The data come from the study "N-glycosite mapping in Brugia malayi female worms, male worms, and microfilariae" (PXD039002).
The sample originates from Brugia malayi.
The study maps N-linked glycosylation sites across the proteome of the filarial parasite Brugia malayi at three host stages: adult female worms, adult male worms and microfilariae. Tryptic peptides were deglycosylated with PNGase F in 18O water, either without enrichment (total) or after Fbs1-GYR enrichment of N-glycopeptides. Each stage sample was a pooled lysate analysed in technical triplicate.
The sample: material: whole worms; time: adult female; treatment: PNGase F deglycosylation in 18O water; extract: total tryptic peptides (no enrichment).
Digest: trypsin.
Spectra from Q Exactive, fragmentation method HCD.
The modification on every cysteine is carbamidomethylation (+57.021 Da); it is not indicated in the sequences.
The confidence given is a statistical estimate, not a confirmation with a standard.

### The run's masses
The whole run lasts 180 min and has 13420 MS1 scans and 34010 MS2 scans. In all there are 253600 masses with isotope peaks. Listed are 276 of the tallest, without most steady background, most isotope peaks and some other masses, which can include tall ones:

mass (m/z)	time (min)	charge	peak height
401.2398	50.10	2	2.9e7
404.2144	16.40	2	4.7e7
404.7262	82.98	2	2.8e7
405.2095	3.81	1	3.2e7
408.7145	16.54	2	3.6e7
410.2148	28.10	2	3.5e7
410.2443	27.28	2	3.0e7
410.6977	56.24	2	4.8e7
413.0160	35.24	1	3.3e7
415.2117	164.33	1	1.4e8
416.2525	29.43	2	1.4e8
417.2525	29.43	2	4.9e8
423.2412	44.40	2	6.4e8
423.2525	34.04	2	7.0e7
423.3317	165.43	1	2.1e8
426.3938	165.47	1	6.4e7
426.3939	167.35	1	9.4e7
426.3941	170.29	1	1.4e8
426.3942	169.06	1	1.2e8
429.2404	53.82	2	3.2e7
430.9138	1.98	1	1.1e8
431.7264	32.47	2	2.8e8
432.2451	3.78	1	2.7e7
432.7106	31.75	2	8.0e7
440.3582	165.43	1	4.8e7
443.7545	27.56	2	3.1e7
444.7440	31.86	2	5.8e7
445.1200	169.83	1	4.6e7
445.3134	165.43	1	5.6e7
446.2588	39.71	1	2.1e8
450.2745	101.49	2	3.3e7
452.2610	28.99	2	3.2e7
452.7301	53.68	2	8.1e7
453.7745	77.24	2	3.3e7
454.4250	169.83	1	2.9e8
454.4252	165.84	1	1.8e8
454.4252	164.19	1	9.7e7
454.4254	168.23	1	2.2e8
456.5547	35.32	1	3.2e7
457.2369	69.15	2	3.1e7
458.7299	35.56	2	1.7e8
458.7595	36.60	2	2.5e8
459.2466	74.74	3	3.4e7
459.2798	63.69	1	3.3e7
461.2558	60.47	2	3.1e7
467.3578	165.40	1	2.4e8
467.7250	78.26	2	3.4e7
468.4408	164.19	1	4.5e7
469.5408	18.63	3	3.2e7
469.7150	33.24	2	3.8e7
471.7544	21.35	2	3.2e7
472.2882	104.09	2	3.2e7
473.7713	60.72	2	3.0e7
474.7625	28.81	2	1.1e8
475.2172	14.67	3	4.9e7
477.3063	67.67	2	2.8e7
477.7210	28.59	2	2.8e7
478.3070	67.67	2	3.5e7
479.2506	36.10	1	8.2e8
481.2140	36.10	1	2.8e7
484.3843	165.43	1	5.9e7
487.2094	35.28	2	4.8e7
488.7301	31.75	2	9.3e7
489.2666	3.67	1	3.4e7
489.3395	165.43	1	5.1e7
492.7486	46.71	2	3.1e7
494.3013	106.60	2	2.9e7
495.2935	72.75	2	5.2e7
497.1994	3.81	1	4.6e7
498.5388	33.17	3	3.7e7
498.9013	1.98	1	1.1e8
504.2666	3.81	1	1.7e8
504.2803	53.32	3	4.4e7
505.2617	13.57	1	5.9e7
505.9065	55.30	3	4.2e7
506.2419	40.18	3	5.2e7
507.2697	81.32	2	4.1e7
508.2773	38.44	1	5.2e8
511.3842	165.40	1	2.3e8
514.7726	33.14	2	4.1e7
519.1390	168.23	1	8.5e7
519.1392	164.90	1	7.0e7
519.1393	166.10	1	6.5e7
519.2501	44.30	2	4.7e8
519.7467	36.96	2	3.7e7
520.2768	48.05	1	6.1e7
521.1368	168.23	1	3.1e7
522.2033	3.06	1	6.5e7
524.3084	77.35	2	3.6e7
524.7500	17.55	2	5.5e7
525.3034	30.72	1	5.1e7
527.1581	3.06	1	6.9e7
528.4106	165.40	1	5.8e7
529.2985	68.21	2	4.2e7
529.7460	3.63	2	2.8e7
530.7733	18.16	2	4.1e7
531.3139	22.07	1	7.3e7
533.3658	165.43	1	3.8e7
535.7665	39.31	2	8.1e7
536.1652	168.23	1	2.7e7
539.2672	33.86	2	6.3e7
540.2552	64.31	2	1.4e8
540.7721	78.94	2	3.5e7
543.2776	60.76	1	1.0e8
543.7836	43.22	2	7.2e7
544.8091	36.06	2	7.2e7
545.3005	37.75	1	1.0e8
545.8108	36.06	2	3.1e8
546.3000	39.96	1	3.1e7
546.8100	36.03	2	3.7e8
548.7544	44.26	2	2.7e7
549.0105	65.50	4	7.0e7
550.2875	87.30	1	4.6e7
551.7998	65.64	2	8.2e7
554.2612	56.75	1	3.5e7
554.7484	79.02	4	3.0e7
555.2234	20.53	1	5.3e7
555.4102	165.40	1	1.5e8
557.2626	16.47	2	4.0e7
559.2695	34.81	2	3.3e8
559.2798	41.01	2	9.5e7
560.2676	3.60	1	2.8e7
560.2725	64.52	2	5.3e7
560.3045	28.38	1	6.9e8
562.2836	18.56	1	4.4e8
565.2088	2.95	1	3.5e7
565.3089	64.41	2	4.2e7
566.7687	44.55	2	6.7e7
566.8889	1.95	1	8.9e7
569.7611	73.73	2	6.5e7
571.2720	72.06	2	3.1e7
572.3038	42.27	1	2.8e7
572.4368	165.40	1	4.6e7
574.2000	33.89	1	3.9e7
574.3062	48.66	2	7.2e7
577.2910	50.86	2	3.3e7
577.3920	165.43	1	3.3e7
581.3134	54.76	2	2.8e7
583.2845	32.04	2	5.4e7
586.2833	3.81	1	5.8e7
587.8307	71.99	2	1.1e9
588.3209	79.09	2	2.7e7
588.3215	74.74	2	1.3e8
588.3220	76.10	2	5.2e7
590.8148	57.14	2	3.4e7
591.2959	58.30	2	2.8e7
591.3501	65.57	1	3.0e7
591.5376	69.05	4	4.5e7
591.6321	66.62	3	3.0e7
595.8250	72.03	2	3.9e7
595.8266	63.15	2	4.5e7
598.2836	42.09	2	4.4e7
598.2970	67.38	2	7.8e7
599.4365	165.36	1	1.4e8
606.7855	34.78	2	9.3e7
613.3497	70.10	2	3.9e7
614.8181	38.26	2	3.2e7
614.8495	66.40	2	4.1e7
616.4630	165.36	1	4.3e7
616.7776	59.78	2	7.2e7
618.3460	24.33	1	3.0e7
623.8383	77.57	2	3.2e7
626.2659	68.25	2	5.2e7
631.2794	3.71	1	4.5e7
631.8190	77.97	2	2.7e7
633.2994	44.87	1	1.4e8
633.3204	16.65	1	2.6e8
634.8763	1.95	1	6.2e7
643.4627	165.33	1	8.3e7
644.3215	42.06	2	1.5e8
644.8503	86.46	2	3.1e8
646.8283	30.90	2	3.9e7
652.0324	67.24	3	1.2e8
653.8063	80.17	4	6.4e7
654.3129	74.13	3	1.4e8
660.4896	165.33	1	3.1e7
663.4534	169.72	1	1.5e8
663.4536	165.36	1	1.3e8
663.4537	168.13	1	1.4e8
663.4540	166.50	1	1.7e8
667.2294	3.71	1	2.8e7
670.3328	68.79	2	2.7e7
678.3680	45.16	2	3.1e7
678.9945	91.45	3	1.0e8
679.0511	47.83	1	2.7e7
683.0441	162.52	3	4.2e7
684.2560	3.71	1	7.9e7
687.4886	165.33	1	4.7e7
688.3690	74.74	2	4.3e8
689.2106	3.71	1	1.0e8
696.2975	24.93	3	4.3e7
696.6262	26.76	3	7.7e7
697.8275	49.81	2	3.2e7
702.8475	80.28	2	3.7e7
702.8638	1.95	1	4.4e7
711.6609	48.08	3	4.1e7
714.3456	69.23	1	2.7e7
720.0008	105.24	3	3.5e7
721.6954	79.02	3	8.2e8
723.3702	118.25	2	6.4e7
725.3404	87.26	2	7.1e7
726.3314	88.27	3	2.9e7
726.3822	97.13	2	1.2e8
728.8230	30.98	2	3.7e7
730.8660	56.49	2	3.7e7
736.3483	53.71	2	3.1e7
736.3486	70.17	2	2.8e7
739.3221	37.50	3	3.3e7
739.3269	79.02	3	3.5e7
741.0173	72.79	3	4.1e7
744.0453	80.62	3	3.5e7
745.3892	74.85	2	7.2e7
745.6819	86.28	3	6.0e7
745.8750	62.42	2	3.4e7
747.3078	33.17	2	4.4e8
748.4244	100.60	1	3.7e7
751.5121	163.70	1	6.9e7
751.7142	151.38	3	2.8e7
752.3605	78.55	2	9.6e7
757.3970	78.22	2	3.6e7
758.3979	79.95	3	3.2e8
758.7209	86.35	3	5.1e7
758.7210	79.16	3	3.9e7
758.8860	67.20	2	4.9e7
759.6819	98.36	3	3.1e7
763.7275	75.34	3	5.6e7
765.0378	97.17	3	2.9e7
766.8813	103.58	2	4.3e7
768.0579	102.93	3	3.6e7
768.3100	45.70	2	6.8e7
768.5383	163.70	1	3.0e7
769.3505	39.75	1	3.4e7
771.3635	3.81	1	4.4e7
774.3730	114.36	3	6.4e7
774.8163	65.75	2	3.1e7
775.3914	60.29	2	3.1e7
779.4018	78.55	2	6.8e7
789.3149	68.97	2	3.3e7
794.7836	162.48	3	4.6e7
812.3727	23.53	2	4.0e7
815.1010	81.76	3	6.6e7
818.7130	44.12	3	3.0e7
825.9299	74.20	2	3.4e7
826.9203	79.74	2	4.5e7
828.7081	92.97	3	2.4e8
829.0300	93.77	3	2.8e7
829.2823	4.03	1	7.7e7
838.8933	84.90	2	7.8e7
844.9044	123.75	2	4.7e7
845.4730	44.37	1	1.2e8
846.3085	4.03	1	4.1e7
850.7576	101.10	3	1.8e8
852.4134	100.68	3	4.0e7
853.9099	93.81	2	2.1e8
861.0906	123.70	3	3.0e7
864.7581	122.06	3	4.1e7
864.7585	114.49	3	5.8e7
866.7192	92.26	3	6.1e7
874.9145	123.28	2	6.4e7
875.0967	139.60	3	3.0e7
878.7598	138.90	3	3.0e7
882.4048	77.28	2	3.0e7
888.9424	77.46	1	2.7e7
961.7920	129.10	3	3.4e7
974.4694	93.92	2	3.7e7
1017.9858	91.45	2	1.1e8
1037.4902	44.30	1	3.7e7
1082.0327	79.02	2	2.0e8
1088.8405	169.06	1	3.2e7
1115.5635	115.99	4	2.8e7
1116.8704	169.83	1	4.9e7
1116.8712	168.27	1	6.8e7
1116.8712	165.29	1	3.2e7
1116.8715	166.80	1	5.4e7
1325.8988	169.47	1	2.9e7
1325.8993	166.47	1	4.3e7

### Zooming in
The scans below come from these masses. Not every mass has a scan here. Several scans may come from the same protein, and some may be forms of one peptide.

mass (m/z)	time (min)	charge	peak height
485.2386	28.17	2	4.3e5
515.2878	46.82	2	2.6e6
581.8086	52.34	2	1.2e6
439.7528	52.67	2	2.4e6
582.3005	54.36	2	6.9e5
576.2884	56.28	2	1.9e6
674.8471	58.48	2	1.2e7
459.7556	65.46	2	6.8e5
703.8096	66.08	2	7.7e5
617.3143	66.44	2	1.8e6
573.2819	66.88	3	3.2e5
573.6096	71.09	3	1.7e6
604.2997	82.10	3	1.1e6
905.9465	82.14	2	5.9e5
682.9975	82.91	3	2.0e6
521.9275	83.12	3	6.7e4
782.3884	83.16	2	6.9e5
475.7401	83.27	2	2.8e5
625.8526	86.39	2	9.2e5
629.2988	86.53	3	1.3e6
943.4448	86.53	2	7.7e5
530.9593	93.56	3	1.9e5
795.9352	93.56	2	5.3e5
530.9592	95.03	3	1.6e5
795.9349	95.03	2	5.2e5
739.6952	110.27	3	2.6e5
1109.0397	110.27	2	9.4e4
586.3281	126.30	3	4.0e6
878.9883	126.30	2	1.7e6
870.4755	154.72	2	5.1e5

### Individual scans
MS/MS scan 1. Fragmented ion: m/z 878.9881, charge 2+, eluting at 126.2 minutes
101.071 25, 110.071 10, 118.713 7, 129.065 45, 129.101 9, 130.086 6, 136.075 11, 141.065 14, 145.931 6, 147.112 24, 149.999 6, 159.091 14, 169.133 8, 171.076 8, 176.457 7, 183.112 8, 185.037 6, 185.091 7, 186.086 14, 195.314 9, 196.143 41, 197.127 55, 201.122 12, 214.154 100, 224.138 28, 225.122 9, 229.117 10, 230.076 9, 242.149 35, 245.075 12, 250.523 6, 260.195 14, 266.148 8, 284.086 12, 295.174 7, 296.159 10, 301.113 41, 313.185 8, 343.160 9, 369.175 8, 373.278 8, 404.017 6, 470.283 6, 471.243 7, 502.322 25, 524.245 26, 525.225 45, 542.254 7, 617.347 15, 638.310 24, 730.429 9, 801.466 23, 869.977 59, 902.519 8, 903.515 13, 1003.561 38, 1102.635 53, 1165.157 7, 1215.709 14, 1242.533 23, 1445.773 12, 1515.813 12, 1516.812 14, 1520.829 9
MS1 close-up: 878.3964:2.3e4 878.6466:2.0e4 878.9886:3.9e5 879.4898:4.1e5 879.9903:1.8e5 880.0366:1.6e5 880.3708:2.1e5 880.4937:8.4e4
Interpretation: QIANDIVTTALDEIIK, 99%
Fragment ions:
101.071: a1
129.101: y1-H2O
130.086: y1-NH3
147.112: y1
183.112: int VT-H2O
186.086: int AN
201.122: int VT
214.154: a2
224.138: b2-H2O
225.122: b2-NH3
229.117: int DI
230.076: int ND
242.149: b2
245.075: int DE
260.195: y2
295.174: b3-H2O
296.159: b3-NH3
301.113: int AND
313.185: b3
343.160: int NDI
373.278: y3
471.243: int LDEI
502.322: y4
524.245: b5-H2O
525.225: b5-NH3
542.254: b5
617.347: y5
638.310: b6-NH3
730.429: y6
801.466: y7
869.977: precursor-H2O^2+
902.519: y8
1003.561: y9
1102.635: y10
1215.709: y11
1515.813: y14
1516.812: y14 13C

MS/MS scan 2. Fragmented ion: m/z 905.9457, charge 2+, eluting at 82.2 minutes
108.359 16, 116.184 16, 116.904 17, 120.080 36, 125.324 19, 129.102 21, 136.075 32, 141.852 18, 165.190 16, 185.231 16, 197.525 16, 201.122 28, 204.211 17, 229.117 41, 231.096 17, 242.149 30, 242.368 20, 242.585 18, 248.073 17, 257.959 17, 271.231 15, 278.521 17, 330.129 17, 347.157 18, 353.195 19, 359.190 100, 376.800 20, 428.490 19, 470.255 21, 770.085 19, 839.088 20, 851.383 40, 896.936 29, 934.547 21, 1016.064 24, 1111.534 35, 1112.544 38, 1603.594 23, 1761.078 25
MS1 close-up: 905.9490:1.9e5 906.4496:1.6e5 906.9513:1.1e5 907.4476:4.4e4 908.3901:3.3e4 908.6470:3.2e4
Interpretation: LDLQTEFIYSNQPDK, 85%
Fragment ions:
120.080: imm. F
129.102: y1-H2O
136.075: imm. Y
201.122: a2
229.117: b2
359.190: y3
470.255: b4
851.383: y7
896.936: precursor-H2O^2+
1111.534: y9
1112.544: y9 13C

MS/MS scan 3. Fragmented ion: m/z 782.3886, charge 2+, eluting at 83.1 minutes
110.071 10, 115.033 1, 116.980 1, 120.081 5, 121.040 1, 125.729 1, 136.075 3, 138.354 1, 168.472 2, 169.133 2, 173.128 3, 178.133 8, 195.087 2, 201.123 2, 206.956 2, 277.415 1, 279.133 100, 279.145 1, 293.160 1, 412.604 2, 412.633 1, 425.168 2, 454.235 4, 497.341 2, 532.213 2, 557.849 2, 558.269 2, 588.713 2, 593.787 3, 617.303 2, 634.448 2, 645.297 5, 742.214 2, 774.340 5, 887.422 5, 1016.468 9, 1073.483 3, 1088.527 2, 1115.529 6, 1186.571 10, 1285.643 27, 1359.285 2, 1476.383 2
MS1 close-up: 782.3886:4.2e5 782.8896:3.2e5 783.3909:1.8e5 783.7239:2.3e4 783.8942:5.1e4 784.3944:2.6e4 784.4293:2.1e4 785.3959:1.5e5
Interpretation: LSSGHYELEVAVPY, 99%
Fragment ions:
110.071: imm. H
136.075: imm. Y
173.128: a2
195.087: int GH
201.123: b2
279.133: y2
558.269: b10^2+
593.787: b11^2+
617.303: a6
645.297: b6
774.340: b7
887.422: b8
1016.468: b9
1115.529: b10
1186.571: b11
1285.643: b12

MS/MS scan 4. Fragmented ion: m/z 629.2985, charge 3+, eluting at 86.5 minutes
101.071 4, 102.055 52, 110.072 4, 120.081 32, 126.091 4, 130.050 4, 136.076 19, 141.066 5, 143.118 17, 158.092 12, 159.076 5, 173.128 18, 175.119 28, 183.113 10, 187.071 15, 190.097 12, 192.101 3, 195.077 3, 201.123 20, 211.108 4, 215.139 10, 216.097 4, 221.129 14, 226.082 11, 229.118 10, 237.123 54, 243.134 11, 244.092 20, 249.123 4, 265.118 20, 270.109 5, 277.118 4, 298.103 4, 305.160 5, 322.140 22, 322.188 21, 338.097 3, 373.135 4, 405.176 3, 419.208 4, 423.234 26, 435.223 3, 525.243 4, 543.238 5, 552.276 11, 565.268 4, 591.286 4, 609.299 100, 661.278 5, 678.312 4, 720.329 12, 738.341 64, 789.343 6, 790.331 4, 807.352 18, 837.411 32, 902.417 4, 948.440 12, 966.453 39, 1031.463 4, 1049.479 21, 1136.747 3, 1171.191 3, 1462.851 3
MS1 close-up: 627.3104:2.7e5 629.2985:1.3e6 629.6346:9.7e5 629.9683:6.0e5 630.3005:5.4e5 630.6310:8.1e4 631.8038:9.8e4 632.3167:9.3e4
Interpretation: TYGIENEIEVEGETFR, 99%
Fragment ions:
102.055: imm. E
120.081: imm. F
136.076: imm. Y
158.092: y1-NH3
159.076: int EG-CO
175.119: y1
187.071: int EG
201.123: int EV-CO
211.108: int EV-H2O
215.139: int IE-CO
216.097: int EN-CO
221.129: int TF-CO
226.082: int EN-H2O
229.118: int EV
237.123: a2
243.134: int IE
244.092: int EN
249.123: int TF
265.118: b2
305.160: y2-NH3
322.140: b3
322.188: y2
373.135: int ENE
419.208: y7^2+
423.234: y3
435.223: b4
552.276: y4
591.286: y5-H2O
609.299: y5
661.278: b6-NH3
678.312: b6
720.329: y6-H2O
738.341: y6
789.343: b7-H2O
790.331: b7-NH3
807.352: b7
837.411: y7
902.417: b8-H2O
948.440: y8-H2O
966.453: y8
1031.463: b9-H2O
1049.479: b9

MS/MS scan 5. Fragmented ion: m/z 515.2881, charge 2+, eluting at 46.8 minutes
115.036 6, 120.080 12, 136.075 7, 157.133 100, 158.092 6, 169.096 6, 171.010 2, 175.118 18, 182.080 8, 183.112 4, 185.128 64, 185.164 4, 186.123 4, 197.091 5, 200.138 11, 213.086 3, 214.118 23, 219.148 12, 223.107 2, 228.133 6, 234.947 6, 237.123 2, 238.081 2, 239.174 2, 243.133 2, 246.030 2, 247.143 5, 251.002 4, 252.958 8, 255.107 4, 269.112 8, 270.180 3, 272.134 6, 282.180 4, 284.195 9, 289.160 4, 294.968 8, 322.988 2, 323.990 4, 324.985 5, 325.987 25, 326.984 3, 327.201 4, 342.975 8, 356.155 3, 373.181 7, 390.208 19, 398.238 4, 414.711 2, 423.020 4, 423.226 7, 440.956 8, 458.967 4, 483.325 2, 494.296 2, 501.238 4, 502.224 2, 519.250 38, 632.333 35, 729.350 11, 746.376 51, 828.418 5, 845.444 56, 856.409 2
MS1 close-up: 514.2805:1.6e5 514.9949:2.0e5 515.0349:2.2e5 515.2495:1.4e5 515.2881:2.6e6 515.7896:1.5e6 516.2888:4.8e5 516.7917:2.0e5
Interpretation: AIVNIETNR, 99%
Fragment ions:
157.133: a2
158.092: y1-NH3
175.118: y1
185.128: b2
186.123: int VN-CO
200.138: int NI-CO
214.118: int VN
228.133: int NI
243.133: int IE
272.134: y2-NH3
284.195: b3
289.160: y2
327.201: int IVN
373.181: y3-NH3
390.208: y3
398.238: b4
414.711: y7-NH3^2+
423.226: y7^2+
494.296: b5-NH3
501.238: y4-H2O
502.224: y4-NH3
519.250: y4
632.333: y5
729.350: y6-NH3
746.376: y6
828.418: y7-NH3
845.444: y7

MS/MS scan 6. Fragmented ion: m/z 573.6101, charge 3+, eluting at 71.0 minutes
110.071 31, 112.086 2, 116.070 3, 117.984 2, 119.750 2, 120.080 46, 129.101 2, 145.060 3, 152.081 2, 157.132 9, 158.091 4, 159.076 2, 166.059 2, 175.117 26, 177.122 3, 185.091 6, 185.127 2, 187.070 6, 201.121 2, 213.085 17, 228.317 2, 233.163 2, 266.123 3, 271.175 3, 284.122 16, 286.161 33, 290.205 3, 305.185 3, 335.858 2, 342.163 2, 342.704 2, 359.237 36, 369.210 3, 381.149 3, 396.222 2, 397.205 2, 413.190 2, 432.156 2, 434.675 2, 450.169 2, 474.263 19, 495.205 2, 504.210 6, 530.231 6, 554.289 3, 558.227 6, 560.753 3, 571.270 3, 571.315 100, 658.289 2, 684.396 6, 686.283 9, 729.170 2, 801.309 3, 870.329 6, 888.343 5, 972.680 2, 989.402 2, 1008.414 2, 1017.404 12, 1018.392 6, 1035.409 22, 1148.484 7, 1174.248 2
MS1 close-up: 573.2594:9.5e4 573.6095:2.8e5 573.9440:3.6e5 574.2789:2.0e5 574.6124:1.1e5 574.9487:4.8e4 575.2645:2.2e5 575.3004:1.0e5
Interpretation: SGEFHQN[Deamidated]SFIPDAIR, 98%
Fragment ions:
110.071: imm. H
112.086: imm. R-NH3
120.080: imm. F
145.060: b2
157.132: int AI-CO
158.091: y1-NH3
159.076: int GE-CO
175.117: y1
185.091: int PD-CO
185.127: int AI
187.070: int GE
213.085: int PD
266.123: int HQ
271.175: y2-NH3
284.122: int PDA
286.161: y5^2+
342.704: y6^2+
359.237: y3
381.149: int HQN[Deamidated]
397.205: int IPDA
413.190: int FHQ
474.263: y4
530.231: a5
554.289: y5-NH3
558.227: b5
571.315: y5
658.289: a6
684.396: y6
686.283: b6
801.309: b7
870.329: b8-H2O
888.343: b8
1017.404: b9-H2O
1035.409: b9
1148.484: b10

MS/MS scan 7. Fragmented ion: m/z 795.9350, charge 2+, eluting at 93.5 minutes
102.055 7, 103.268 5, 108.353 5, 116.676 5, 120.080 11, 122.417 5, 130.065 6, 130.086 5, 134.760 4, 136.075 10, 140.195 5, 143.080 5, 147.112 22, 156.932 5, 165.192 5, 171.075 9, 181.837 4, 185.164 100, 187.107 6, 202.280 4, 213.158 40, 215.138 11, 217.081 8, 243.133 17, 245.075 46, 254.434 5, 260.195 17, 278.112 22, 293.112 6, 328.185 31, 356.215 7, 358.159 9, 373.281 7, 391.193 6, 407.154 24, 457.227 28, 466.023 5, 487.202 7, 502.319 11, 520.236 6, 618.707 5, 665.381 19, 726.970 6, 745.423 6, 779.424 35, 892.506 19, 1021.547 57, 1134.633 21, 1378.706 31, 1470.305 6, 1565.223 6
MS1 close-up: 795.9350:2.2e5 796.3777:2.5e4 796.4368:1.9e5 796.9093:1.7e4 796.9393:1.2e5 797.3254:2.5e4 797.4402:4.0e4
Interpretation: LVDEIEINYELIK, 99%
Fragment ions:
102.055: imm. E
130.086: y1-NH3
136.075: imm. Y
147.112: y1
185.164: a2
213.158: b2
215.138: int EI-CO
217.081: int DE-CO
243.133: int EI
245.075: int DE
260.195: y2
278.112: int NY
293.112: int YE
328.185: b3
356.215: int IEI
358.159: int DEI
373.281: y3
391.193: int INY
407.154: int NYE
457.227: b4
487.202: int DEIE
502.319: y4
520.236: int EINY
665.381: y5
779.424: y6
892.506: y7
1021.547: y8
1134.633: y9
1378.706: y11

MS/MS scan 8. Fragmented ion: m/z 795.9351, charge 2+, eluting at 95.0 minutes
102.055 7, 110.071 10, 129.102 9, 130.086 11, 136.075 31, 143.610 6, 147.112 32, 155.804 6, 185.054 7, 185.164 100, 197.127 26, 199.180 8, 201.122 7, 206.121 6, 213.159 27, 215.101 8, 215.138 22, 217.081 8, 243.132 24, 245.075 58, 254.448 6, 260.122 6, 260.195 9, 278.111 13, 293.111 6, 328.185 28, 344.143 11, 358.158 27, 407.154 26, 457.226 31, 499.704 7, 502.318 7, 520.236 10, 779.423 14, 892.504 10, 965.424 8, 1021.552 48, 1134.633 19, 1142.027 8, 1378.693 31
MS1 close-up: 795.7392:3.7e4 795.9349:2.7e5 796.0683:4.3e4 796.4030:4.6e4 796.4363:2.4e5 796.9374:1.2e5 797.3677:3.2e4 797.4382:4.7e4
Same precursor as scan 7. Shared peaks include that scan's y1, y2, y4, y6, y7, y8, y9 and y11.
Interpretation: LVDEIEINYELIK, 99%
Fragment ions:
102.055: imm. E
129.102: y1-H2O
130.086: y1-NH3
136.075: imm. Y
147.112: y1
185.164: a2
213.159: b2
215.101: int VD
215.138: int EI-CO
217.081: int DE-CO
243.132: int EI
245.075: int DE
260.195: y2
278.111: int NY
293.111: int YE
328.185: b3
344.143: int VDE
358.158: int DEI
407.154: int NYE
457.226: b4
502.318: y4
520.236: int EINY
779.423: y6
892.504: y7
1021.552: y8
1134.633: y9
1378.693: y11

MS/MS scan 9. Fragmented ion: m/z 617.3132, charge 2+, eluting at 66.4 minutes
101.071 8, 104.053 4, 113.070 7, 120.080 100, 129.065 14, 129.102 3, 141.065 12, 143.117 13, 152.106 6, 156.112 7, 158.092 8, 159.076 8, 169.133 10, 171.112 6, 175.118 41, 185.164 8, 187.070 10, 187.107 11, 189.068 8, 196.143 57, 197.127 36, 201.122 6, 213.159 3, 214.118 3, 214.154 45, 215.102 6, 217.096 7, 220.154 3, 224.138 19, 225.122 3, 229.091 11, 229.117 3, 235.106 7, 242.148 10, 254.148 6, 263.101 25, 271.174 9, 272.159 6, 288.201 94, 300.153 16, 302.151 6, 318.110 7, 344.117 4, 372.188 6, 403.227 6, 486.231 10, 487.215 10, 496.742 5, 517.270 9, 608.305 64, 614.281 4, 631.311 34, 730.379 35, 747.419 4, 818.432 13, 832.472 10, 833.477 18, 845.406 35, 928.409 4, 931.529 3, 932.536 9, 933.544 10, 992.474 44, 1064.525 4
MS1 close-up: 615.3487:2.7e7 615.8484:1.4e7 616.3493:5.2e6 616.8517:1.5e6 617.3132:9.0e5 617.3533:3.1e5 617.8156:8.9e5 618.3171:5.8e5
Interpretation: QLFDVNNDIR, 99%
Fragment ions:
101.071: a1
120.080: imm. F
158.092: y1-NH3
175.118: y1
187.107: int DV-CO
201.122: int DI-CO
214.118: int VN
214.154: a2
215.102: int DV
224.138: b2-H2O
225.122: b2-NH3
229.091: int NN
229.117: int DI
235.106: int FD-CO
242.148: b2
263.101: int FD
271.174: y2-NH3
288.201: y2
344.117: int NND
372.188: b3-NH3
403.227: y3
486.231: b4-H2O
487.215: b4-NH3
496.742: y8^2+
517.270: y4
608.305: precursor-H2O^2+
614.281: y5-NH3
631.311: y5
730.379: y6
845.406: y7
928.409: b8-H2O
992.474: y8

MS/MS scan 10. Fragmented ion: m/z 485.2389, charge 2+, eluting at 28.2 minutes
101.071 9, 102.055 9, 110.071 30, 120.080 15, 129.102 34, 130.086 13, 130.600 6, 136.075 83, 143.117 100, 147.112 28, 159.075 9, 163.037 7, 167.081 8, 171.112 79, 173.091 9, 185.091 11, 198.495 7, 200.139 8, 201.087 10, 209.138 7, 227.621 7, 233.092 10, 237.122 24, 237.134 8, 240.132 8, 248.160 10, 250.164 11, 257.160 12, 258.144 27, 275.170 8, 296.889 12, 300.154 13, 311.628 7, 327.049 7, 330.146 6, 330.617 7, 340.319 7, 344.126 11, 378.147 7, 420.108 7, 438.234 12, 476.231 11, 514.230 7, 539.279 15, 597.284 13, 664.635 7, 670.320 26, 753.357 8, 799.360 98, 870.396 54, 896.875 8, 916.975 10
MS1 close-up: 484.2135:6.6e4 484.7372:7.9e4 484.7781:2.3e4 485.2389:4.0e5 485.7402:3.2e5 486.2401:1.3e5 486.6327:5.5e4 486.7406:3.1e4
Interpretation: VAEMTYQK, 99%
Fragment ions:
101.071: imm. Q
102.055: imm. E
129.102: y1-H2O
130.086: y1-NH3
136.075: imm. Y
143.117: a2
147.112: y1
171.112: b2
173.091: int AE-CO
201.087: int AE
233.092: int MT
257.160: y2-H2O
258.144: y2-NH3
275.170: y2
300.154: b3
438.234: y3
476.231: precursor-H2O^2+
514.230: b5-H2O
539.279: y4
670.320: y5
799.360: y6
870.396: y7

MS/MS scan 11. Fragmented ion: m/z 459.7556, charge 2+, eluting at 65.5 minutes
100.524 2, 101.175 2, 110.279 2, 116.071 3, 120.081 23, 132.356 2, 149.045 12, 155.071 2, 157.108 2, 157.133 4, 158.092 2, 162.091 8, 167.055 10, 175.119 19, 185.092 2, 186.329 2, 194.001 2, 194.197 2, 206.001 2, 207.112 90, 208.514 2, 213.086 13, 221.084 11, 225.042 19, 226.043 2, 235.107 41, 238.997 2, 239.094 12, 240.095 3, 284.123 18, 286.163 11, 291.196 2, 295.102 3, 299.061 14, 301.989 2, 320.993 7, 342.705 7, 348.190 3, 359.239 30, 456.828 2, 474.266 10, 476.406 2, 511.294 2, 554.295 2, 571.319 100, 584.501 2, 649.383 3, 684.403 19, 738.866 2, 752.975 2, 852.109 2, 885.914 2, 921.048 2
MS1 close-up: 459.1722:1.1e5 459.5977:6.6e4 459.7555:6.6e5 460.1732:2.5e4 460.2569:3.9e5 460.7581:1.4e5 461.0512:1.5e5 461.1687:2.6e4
Compared with scan 6, this peptide measures about 800.31 Da lighter. The peaks in common include scan 6's y1, y3, y4, y5, y5^2+, y6 and y6^2+.
Interpretation: SFIPDAIR, 99%
Fragment ions:
120.081: imm. F
157.108: y1-H2O
158.092: y1-NH3
175.119: y1
185.092: int PD-CO
207.112: a2
213.086: int PD
235.107: b2
284.123: int PDA
286.163: y5^2+
342.705: y6^2+
348.190: b3
359.239: y3
474.266: y4
554.295: y5-NH3
571.319: y5
684.403: y6

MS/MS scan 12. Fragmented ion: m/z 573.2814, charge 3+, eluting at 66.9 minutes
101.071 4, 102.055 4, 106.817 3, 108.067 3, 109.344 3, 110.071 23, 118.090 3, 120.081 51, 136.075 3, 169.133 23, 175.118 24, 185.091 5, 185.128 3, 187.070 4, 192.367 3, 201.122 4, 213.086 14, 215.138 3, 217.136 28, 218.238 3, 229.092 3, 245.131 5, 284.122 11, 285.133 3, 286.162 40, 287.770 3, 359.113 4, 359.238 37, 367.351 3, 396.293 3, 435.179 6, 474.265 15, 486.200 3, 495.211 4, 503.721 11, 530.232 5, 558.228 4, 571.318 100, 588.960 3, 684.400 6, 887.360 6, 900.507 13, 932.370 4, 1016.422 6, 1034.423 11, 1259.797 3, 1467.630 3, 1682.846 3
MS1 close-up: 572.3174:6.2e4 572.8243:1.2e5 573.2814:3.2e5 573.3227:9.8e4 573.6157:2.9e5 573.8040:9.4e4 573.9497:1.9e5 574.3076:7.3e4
Relative to scan 6, the neutral mass is about 0.99 Da lighter. The peaks in common include scan 6's b5, y1, y3, y4, y5, y5^2+ and y6. Moved by the same mass: that scan's b8 to 887.360, b9 to 1034.423.
Interpretation: SGEFHQNSFIPDAIR, 99%
Fragment ions:
101.071: imm. Q
102.055: imm. E
110.071: imm. H
120.081: imm. F
175.118: y1
185.091: int PD-CO
185.128: int AI
187.070: int GE
213.086: int PD
284.122: int PDA
285.133: int FH
286.162: y5^2+
359.238: y3
435.179: b8-H2O^2+
474.265: y4
530.232: a5
558.228: b5
571.318: y5
684.400: y6
887.360: b8
1016.422: b9-H2O
1034.423: b9

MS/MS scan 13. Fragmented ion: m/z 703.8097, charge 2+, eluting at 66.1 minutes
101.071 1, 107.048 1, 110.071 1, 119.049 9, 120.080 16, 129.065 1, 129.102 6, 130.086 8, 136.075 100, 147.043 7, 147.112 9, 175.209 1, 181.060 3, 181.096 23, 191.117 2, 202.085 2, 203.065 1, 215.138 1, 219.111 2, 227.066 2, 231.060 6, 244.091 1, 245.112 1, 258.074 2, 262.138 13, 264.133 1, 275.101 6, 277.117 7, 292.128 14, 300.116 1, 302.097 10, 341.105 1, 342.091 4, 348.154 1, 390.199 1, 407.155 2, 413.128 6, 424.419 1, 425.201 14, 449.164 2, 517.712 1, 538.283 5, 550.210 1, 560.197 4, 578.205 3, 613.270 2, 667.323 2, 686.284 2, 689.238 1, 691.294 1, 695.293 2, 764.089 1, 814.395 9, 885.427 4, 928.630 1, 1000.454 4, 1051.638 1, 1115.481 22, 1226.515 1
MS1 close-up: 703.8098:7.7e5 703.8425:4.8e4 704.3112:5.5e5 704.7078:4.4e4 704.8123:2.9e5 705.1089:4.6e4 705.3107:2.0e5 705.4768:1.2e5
Interpretation: YQDDAFEIYDK, 99%
Fragment ions:
101.071: imm. Q
120.080: imm. F
129.102: y1-H2O
130.086: y1-NH3
136.075: imm. Y
147.112: y1
191.117: int AF-CO
203.065: int DD-CO
219.111: int AF
231.060: int DD
244.091: int QD
245.112: y2-NH3
262.138: y2
264.133: a2
275.101: b2-NH3
277.117: int FE
292.128: b2
302.097: int DDA
348.154: int AFE
390.199: int FEI
407.155: b3
425.201: y3
449.164: int DDAF
538.283: y4
613.270: y10-H2O^2+
667.323: y5
695.293: precursor-NH3^2+
814.395: y6
885.427: y7
1000.454: y8
1115.481: y9
1226.515: y10-NH3

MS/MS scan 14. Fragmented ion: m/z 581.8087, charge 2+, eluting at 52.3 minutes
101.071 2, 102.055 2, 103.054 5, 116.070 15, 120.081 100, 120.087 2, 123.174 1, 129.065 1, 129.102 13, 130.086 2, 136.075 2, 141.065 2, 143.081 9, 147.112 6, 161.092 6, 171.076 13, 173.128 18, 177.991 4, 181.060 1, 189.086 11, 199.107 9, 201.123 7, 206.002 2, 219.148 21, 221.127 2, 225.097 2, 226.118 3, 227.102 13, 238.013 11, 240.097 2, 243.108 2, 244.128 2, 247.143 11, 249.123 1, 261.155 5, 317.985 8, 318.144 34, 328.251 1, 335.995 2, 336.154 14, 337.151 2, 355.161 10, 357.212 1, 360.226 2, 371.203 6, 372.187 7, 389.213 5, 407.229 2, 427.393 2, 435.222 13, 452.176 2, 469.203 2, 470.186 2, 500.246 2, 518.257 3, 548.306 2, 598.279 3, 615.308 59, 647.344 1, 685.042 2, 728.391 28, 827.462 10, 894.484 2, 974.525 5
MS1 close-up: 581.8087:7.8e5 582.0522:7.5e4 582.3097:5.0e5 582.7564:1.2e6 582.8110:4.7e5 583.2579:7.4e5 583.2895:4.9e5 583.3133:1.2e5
Interpretation: STFVLPEQNK, 99%
Fragment ions:
101.071: imm. Q
102.055: imm. E
120.081: imm. F
129.102: y1-H2O
130.086: y1-NH3
147.112: y1
161.092: a2
171.076: b2-H2O
189.086: b2
199.107: int PE-CO
219.148: int FV-CO
221.127: int TF-CO
227.102: int PE
243.108: int QN
244.128: y2-NH3
247.143: int FV
249.123: int TF
261.155: y2
318.144: b3-H2O
336.154: b3
337.151: int PEQ-H2O
355.161: int PEQ
360.226: int FVL
371.203: y3-H2O
372.187: y3-NH3
389.213: y3
407.229: a4
435.222: b4
469.203: int PEQN
500.246: y4-H2O
518.257: y4
548.306: b5
598.279: y5-NH3
615.308: y5
728.391: y6
827.462: y7
974.525: y8

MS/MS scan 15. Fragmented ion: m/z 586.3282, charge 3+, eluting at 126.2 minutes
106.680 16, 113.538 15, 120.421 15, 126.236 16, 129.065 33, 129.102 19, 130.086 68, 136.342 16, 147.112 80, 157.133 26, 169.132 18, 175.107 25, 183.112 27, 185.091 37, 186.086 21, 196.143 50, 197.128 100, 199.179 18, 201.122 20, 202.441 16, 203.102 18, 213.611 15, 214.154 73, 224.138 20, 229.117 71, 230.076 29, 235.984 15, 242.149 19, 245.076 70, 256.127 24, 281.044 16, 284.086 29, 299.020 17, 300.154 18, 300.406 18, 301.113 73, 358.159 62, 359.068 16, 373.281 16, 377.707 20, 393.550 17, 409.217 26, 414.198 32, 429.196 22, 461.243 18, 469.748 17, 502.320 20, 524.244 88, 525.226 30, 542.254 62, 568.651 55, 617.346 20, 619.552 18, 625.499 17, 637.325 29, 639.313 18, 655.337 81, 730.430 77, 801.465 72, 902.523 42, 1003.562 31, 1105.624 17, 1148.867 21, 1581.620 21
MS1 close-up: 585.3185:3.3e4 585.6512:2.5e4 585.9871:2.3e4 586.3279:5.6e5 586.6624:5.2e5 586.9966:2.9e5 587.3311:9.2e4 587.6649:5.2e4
The same neutral mass as scan 1, at another charge and at about the same time. Recurring here: scan 1's y1, y3, y4, y5, y6, y7, y8 and y9.
Interpretation: QIANDIVTTALDEIIK, 99%
Fragment ions:
129.102: y1-H2O
130.086: y1-NH3
147.112: y1
175.107: int TT-CO
183.112: int VT-H2O
185.091: int TT-H2O
186.086: int AN
201.122: int VT
203.102: int TT
214.154: a2
224.138: b2-H2O
229.117: int DI
230.076: int ND
242.149: b2
245.076: int DE
300.154: int ALD
301.113: int AND
358.159: int LDE
373.281: y3
409.217: b4-H2O
414.198: int IAND
429.196: int ALDE
502.320: y4
524.244: b5-H2O
525.226: b5-NH3
542.254: b5
617.346: y5
637.325: b6-H2O
655.337: b6
730.430: y6
801.465: y7
902.523: y8
1003.562: y9

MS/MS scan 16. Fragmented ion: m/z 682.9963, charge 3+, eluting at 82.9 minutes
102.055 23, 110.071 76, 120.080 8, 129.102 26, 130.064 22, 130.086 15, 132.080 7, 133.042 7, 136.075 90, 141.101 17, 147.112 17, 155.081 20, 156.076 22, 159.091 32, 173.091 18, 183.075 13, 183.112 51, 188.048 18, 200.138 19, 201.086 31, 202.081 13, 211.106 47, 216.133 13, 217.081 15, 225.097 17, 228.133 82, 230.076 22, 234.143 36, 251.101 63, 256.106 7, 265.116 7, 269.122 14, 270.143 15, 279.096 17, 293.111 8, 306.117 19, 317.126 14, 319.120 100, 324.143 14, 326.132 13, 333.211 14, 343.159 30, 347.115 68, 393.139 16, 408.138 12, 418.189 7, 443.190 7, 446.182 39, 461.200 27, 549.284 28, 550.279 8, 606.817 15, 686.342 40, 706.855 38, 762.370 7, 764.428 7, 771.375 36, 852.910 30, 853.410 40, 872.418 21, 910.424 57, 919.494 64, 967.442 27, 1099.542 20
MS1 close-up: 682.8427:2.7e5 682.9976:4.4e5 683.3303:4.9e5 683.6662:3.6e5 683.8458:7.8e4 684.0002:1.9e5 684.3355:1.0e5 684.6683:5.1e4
Interpretation: LNDYEAEINLWHSEVSK, 99%
Fragment ions:
102.055: imm. E
110.071: imm. H
129.102: y1-H2O
130.086: y1-NH3
136.075: imm. Y
147.112: y1
159.091: imm. W
173.091: int EA-CO
183.075: int EA-H2O
200.138: a2
201.086: int EA
202.081: int ND-CO
211.106: b2-NH3
216.133: y2-H2O
217.081: int SE
225.097: int HS
228.133: b2
230.076: int ND
234.143: y2
251.101: int DY-CO
265.116: int YE-CO
279.096: int DY
293.111: int YE
324.143: int WH
326.132: b3-NH3
333.211: y3
343.159: b3
393.139: int NDY
408.138: int DYE
549.284: y5
550.279: y9^2+
606.817: y10^2+
686.342: y6
706.855: y12^2+
762.370: y13-H2O^2+
771.375: y13^2+
852.910: y14^2+
853.410: y14^2+ 13C
872.418: y7
910.424: y15^2+
967.442: y16^2+
1099.542: y9

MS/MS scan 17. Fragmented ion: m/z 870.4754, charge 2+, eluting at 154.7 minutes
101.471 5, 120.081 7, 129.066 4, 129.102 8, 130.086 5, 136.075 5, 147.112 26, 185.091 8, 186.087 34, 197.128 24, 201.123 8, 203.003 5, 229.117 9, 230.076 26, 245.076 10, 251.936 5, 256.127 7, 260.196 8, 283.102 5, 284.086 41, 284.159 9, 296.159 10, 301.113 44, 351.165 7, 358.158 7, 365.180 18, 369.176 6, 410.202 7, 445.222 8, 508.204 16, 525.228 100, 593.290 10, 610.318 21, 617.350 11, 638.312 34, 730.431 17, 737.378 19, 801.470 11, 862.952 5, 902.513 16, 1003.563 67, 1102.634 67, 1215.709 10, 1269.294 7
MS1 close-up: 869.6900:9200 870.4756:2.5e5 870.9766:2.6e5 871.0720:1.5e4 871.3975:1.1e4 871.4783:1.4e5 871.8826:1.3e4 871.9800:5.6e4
Compared with scan 1, this peptide measures about 17.03 Da lighter. Shared peaks include that scan's y2, y5, y6, y7, y8, y9, y10 and y11. Moved by the same mass: that scan's b3 to 296.159, b5 to 525.228.
Interpretation: [Gln->pyro-Glu]-QIANDIVTTALDEIIK, 99%
Fragment ions:
129.102: y1-H2O
130.086: y1-NH3
147.112: y1
186.087: int AN
197.128: a2
201.123: int VT
229.117: int DI
230.076: int ND
245.076: int DE
260.196: y2
296.159: b3
301.113: int AND
358.158: int LDE
410.202: b4
508.204: b5-NH3
525.228: b5
610.318: a6
617.350: y5
638.312: b6
730.431: y6
737.378: b7
801.470: y7
902.513: y8
1003.563: y9
1102.634: y10
1215.709: y11

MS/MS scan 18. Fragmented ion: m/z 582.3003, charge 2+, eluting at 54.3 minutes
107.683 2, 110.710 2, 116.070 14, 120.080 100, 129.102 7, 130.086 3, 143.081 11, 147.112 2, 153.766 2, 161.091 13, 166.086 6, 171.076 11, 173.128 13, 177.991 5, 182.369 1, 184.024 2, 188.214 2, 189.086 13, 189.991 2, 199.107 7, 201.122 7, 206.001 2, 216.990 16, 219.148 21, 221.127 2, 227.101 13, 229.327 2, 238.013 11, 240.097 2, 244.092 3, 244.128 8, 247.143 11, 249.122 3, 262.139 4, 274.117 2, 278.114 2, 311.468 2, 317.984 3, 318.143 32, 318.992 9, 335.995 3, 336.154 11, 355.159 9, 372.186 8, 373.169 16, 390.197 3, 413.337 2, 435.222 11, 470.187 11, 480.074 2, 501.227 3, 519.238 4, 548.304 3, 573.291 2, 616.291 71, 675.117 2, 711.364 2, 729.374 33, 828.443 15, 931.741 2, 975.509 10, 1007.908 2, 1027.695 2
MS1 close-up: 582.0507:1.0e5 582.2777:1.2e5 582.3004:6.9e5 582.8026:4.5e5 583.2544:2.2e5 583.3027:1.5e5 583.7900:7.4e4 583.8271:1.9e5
Against scan 14, this peptide measures about 0.98 Da heavier. The peaks in common include that scan's b2, b3, b4, b5 and y1. Shifted by that mass: that scan's y2 to 262.139, y3 to 390.197, y4 to 519.238, y5 to 616.291, y6 to 729.374.
Interpretation: STFVLPEQN[Deamidated]K, 98%
Fragment ions:
120.080: imm. F
129.102: y1-H2O
130.086: y1-NH3
147.112: y1
161.091: a2
171.076: b2-H2O
189.086: b2
199.107: int PE-CO
219.148: int FV-CO
221.127: int TF-CO
227.101: int PE
244.092: int QN[Deamidated]
244.128: y2-H2O
247.143: int FV
249.122: int TF
262.139: y2
318.143: b3-H2O
336.154: b3
355.159: int PEQ
372.186: y3-H2O
373.169: y3-NH3
390.197: y3
435.222: b4
470.187: int PEQN[Deamidated]
501.227: y4-H2O
519.238: y4
548.304: b5
573.291: precursor-H2O^2+
616.291: y5
711.364: y6-H2O
729.374: y6
828.443: y7
975.509: y8

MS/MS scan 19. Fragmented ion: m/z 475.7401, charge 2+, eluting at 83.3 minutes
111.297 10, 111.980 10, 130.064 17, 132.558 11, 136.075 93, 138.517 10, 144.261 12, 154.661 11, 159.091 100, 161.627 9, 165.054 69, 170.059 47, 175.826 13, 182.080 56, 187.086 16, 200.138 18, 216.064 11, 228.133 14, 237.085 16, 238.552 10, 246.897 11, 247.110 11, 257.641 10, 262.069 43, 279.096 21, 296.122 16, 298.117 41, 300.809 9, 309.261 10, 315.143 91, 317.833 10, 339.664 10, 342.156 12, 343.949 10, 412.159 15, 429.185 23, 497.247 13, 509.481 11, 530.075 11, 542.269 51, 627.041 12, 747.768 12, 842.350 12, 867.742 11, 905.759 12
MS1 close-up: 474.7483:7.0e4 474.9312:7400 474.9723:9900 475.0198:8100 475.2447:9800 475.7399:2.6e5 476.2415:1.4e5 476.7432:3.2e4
Interpretation: WQNIINY, 99%
Fragment ions:
136.075: imm. Y
159.091: imm. W
182.080: y1
200.138: int NI-CO
228.133: int NI
279.096: y2-NH3
296.122: y2
298.117: b2-NH3
315.143: b2
412.159: b3-NH3
429.185: b3
542.269: b4

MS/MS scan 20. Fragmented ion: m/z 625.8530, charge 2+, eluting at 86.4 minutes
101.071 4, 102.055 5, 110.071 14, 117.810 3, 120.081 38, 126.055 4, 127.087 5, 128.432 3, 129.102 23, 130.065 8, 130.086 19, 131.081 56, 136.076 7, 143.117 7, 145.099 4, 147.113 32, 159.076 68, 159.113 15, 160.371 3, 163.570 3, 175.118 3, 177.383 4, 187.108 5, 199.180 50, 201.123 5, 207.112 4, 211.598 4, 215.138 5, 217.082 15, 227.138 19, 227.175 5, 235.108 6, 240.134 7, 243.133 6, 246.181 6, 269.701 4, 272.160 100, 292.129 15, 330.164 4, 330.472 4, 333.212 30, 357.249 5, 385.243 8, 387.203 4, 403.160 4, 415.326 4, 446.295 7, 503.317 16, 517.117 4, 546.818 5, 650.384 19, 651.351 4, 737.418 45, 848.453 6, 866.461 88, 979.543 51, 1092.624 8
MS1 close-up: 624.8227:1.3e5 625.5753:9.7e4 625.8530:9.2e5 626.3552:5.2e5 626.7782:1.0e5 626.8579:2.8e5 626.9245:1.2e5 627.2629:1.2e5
Interpretation: SALIESFGLSVK, 99%
Fragment ions:
102.055: imm. E
120.081: imm. F
129.102: y1-H2O
130.086: y1-NH3
131.081: a2
147.113: y1
159.076: b2
159.113: int SV-CO
187.108: int SV
199.180: int LI-CO
201.123: int LS
207.112: int SF-CO
215.138: int IE-CO
217.082: int ES
227.175: int LI
235.108: int SF
243.133: int IE
246.181: y2
272.160: b3
292.129: int SFG
330.164: int IES
333.212: y3
357.249: a4
385.243: b4
446.295: y4
503.317: y5
546.818: y10^2+
650.384: y6
737.418: y7
848.453: y8-H2O
866.461: y8
979.543: y9
1092.624: y10

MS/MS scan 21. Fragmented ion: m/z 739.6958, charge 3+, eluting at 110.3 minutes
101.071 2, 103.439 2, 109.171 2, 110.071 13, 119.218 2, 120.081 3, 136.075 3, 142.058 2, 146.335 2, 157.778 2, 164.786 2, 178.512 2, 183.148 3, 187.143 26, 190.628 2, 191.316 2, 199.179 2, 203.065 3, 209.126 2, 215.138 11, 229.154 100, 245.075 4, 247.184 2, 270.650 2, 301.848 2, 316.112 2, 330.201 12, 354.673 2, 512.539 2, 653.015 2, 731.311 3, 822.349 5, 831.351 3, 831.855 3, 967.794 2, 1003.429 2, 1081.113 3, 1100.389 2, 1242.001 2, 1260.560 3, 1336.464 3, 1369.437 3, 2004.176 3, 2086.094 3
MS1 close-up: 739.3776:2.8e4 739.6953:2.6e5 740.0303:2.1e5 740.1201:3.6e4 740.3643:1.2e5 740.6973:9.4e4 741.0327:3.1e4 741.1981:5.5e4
Interpretation: TIDGYHWEGSISDEALITPL, 85%
Fragment ions:
110.071: imm. H
136.075: imm. Y
187.143: a2
203.065: int SD
215.138: b2
229.154: y2
245.075: int DE
316.112: int DEA
330.201: y3
731.311: b13^2+
822.349: b15-H2O^2+
831.351: b15^2+
831.855: b15^2+ 13C

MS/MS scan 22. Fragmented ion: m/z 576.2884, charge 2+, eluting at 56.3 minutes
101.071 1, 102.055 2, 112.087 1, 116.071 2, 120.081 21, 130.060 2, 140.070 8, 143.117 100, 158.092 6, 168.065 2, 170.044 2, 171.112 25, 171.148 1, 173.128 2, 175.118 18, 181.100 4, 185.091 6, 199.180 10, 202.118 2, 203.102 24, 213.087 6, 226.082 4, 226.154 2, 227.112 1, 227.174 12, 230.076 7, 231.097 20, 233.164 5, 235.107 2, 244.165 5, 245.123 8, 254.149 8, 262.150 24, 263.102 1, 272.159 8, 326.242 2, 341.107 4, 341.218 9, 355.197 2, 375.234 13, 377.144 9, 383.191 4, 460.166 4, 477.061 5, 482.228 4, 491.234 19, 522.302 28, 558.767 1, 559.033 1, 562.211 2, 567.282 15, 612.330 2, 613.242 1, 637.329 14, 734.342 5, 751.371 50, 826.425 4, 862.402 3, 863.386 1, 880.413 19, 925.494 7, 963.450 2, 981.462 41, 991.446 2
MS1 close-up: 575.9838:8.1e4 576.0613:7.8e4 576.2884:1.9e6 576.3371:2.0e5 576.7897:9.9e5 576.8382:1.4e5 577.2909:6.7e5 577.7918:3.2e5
Interpretation: GITENDFISR, 99%
Fragment ions:
102.055: imm. E
112.087: imm. R-NH3
120.081: imm. F
143.117: a2
158.092: y1-NH3
171.112: b2
175.118: y1
203.102: int TE-CO
213.087: int TE-H2O
230.076: int ND
231.097: int TE
235.107: int DF-CO
244.165: a3
245.123: y2-NH3
254.149: b3-H2O
262.150: y2
263.102: int DF
272.159: b3
375.234: y3
377.144: int NDF
383.191: b4-H2O
460.166: int TEND
482.228: y8-H2O^2+
491.234: y8^2+
522.302: y4
567.282: precursor-H2O^2+
613.242: b6-NH3
637.329: y5
734.342: y6-NH3
751.371: y6
862.402: y7-H2O
863.386: y7-NH3
880.413: y7
963.450: y8-H2O
981.462: y8

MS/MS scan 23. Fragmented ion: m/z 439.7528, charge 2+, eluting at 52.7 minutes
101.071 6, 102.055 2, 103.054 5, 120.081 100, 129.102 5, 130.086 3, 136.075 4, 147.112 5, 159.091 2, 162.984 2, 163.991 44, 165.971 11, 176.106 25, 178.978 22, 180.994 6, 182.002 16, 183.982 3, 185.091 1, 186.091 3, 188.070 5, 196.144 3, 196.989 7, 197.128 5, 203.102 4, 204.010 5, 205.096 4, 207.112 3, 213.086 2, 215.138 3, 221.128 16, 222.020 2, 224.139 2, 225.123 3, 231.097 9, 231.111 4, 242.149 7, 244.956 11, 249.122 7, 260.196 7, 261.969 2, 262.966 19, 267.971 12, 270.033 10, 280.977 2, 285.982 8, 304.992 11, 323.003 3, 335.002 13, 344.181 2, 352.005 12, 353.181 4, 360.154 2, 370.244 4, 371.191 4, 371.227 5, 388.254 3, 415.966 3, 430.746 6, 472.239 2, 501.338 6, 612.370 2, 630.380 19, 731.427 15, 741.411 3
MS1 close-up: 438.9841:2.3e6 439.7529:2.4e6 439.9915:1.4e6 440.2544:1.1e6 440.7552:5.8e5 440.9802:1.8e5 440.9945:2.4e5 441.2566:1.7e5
Interpretation: FTEIQLK, 99%
Fragment ions:
101.071: imm. Q
102.055: imm. E
120.081: imm. F
129.102: y1-H2O
130.086: y1-NH3
147.112: y1
221.128: a2
231.111: b2-H2O
249.122: b2
260.196: y2
344.181: int TEI
353.181: int EIQ-H2O
360.154: b3-H2O
370.244: y3-H2O
371.191: int EIQ
371.227: y3-NH3
388.254: y3
430.746: precursor-H2O^2+
472.239: int TEIQ
501.338: y4
612.370: y5-H2O
630.380: y5
731.427: y6

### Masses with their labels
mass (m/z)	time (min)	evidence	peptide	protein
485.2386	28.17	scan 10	VAEMTYQK	Vitellogenin domain-containing protein (A0A4E9FEZ1)
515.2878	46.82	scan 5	AIVNIETNR	Vitellogenin domain-containing protein (A0A4E9FEZ1)
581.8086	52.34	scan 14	STFVLPEQNK	Vitellogenin domain-containing protein (A0A4E9FEZ1)
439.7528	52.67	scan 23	FTEIQLK	Vitellogenin domain-containing protein (A0A4E9FEZ1)
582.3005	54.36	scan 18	STFVLPEQN[Deamidated]K	Vitellogenin domain-containing protein (A0A4E9FEZ1)
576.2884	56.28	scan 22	GITENDFISR	Vitellogenin domain-containing protein (A0A4E9FEZ1)
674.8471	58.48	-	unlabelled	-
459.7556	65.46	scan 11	SFIPDAIR	Vitellogenin domain-containing protein (A0A4E9FEZ1)
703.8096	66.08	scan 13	YQDDAFEIYDK	Vitellogenin domain-containing protein (A0A4E9FEZ1)
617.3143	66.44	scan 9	QLFDVNNDIR	Vitellogenin domain-containing protein (A0A4E9FEZ1)
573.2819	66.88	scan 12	SGEFHQNSFIPDAIR	Vitellogenin domain-containing protein (A0A4E9FEZ1)
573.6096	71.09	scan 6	SGEFHQN[Deamidated]SFIPDAIR	Vitellogenin domain-containing protein (A0A4E9FEZ1)
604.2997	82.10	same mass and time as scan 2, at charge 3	LDLQTEFIYSNQPDK	Vitellogenin domain-containing protein (A0A4E9FEZ1)
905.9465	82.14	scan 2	LDLQTEFIYSNQPDK	Vitellogenin domain-containing protein (A0A4E9FEZ1)
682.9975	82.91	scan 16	LNDYEAEINLWHSEVSK	Vitellogenin domain-containing protein (A0A4E9FEZ1)
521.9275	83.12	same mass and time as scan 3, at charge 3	LSSGHYELEVAVPY	Vitellogenin domain-containing protein (A0A4E9FEZ1)
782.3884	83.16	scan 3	LSSGHYELEVAVPY	Vitellogenin domain-containing protein (A0A4E9FEZ1)
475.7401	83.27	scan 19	WQNIINY	Vitellogenin domain-containing protein (A0A4E9FEZ1)
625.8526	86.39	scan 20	SALIESFGLSVK	Vitellogenin domain-containing protein (A0A4E9FEZ1)
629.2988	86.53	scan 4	TYGIENEIEVEGETFR	Vitellogenin domain-containing protein (A0A4E9FEZ1)
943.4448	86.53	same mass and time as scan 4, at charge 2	TYGIENEIEVEGETFR	Vitellogenin domain-containing protein (A0A4E9FEZ1)
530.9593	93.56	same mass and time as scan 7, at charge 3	LVDEIEINYELIK	Vitellogenin domain-containing protein (A0A4E9FEZ1)
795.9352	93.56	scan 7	LVDEIEINYELIK	Vitellogenin domain-containing protein (A0A4E9FEZ1)
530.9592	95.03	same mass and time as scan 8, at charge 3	LVDEIEINYELIK	Vitellogenin domain-containing protein (A0A4E9FEZ1)
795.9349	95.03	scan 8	LVDEIEINYELIK	Vitellogenin domain-containing protein (A0A4E9FEZ1)
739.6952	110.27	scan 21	TIDGYHWEGSISDEALITPL	Vitellogenin domain-containing protein (A0A4E9FEZ1)
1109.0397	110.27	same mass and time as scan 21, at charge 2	TIDGYHWEGSISDEALITPL	Vitellogenin domain-containing protein (A0A4E9FEZ1)
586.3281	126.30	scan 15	QIANDIVTTALDEIIK	Vitellogenin domain-containing protein (A0A4E9FEZ1)
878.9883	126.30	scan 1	QIANDIVTTALDEIIK	Vitellogenin domain-containing protein (A0A4E9FEZ1)
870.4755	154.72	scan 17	[Gln->pyro-Glu]-QIANDIVTTALDEIIK	Vitellogenin domain-containing protein (A0A4E9FEZ1)

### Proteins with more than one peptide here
- Scans 1, 2, 3, 4, 5, 6, 7, 8, 9, 10, 11, 12, 13, 14, 15, 16, 17, 18, 19, 20, 21, 22 and 23: 18 peptides of Vitellogenin domain-containing protein (Bm14109, A0A4E9FEZ1). These scans cover residues 1899-1914, 1955-1982, 2000-2014, 2025-2034, 2112-2118, 2181-2197, 2239-2253, 2261-2276, 2296-2308, 2328-2337, 2340-2349, 2432-2440, 2443-2453, 2487-2493, 2518-2531 and 2553-2564 of its 3125 residues.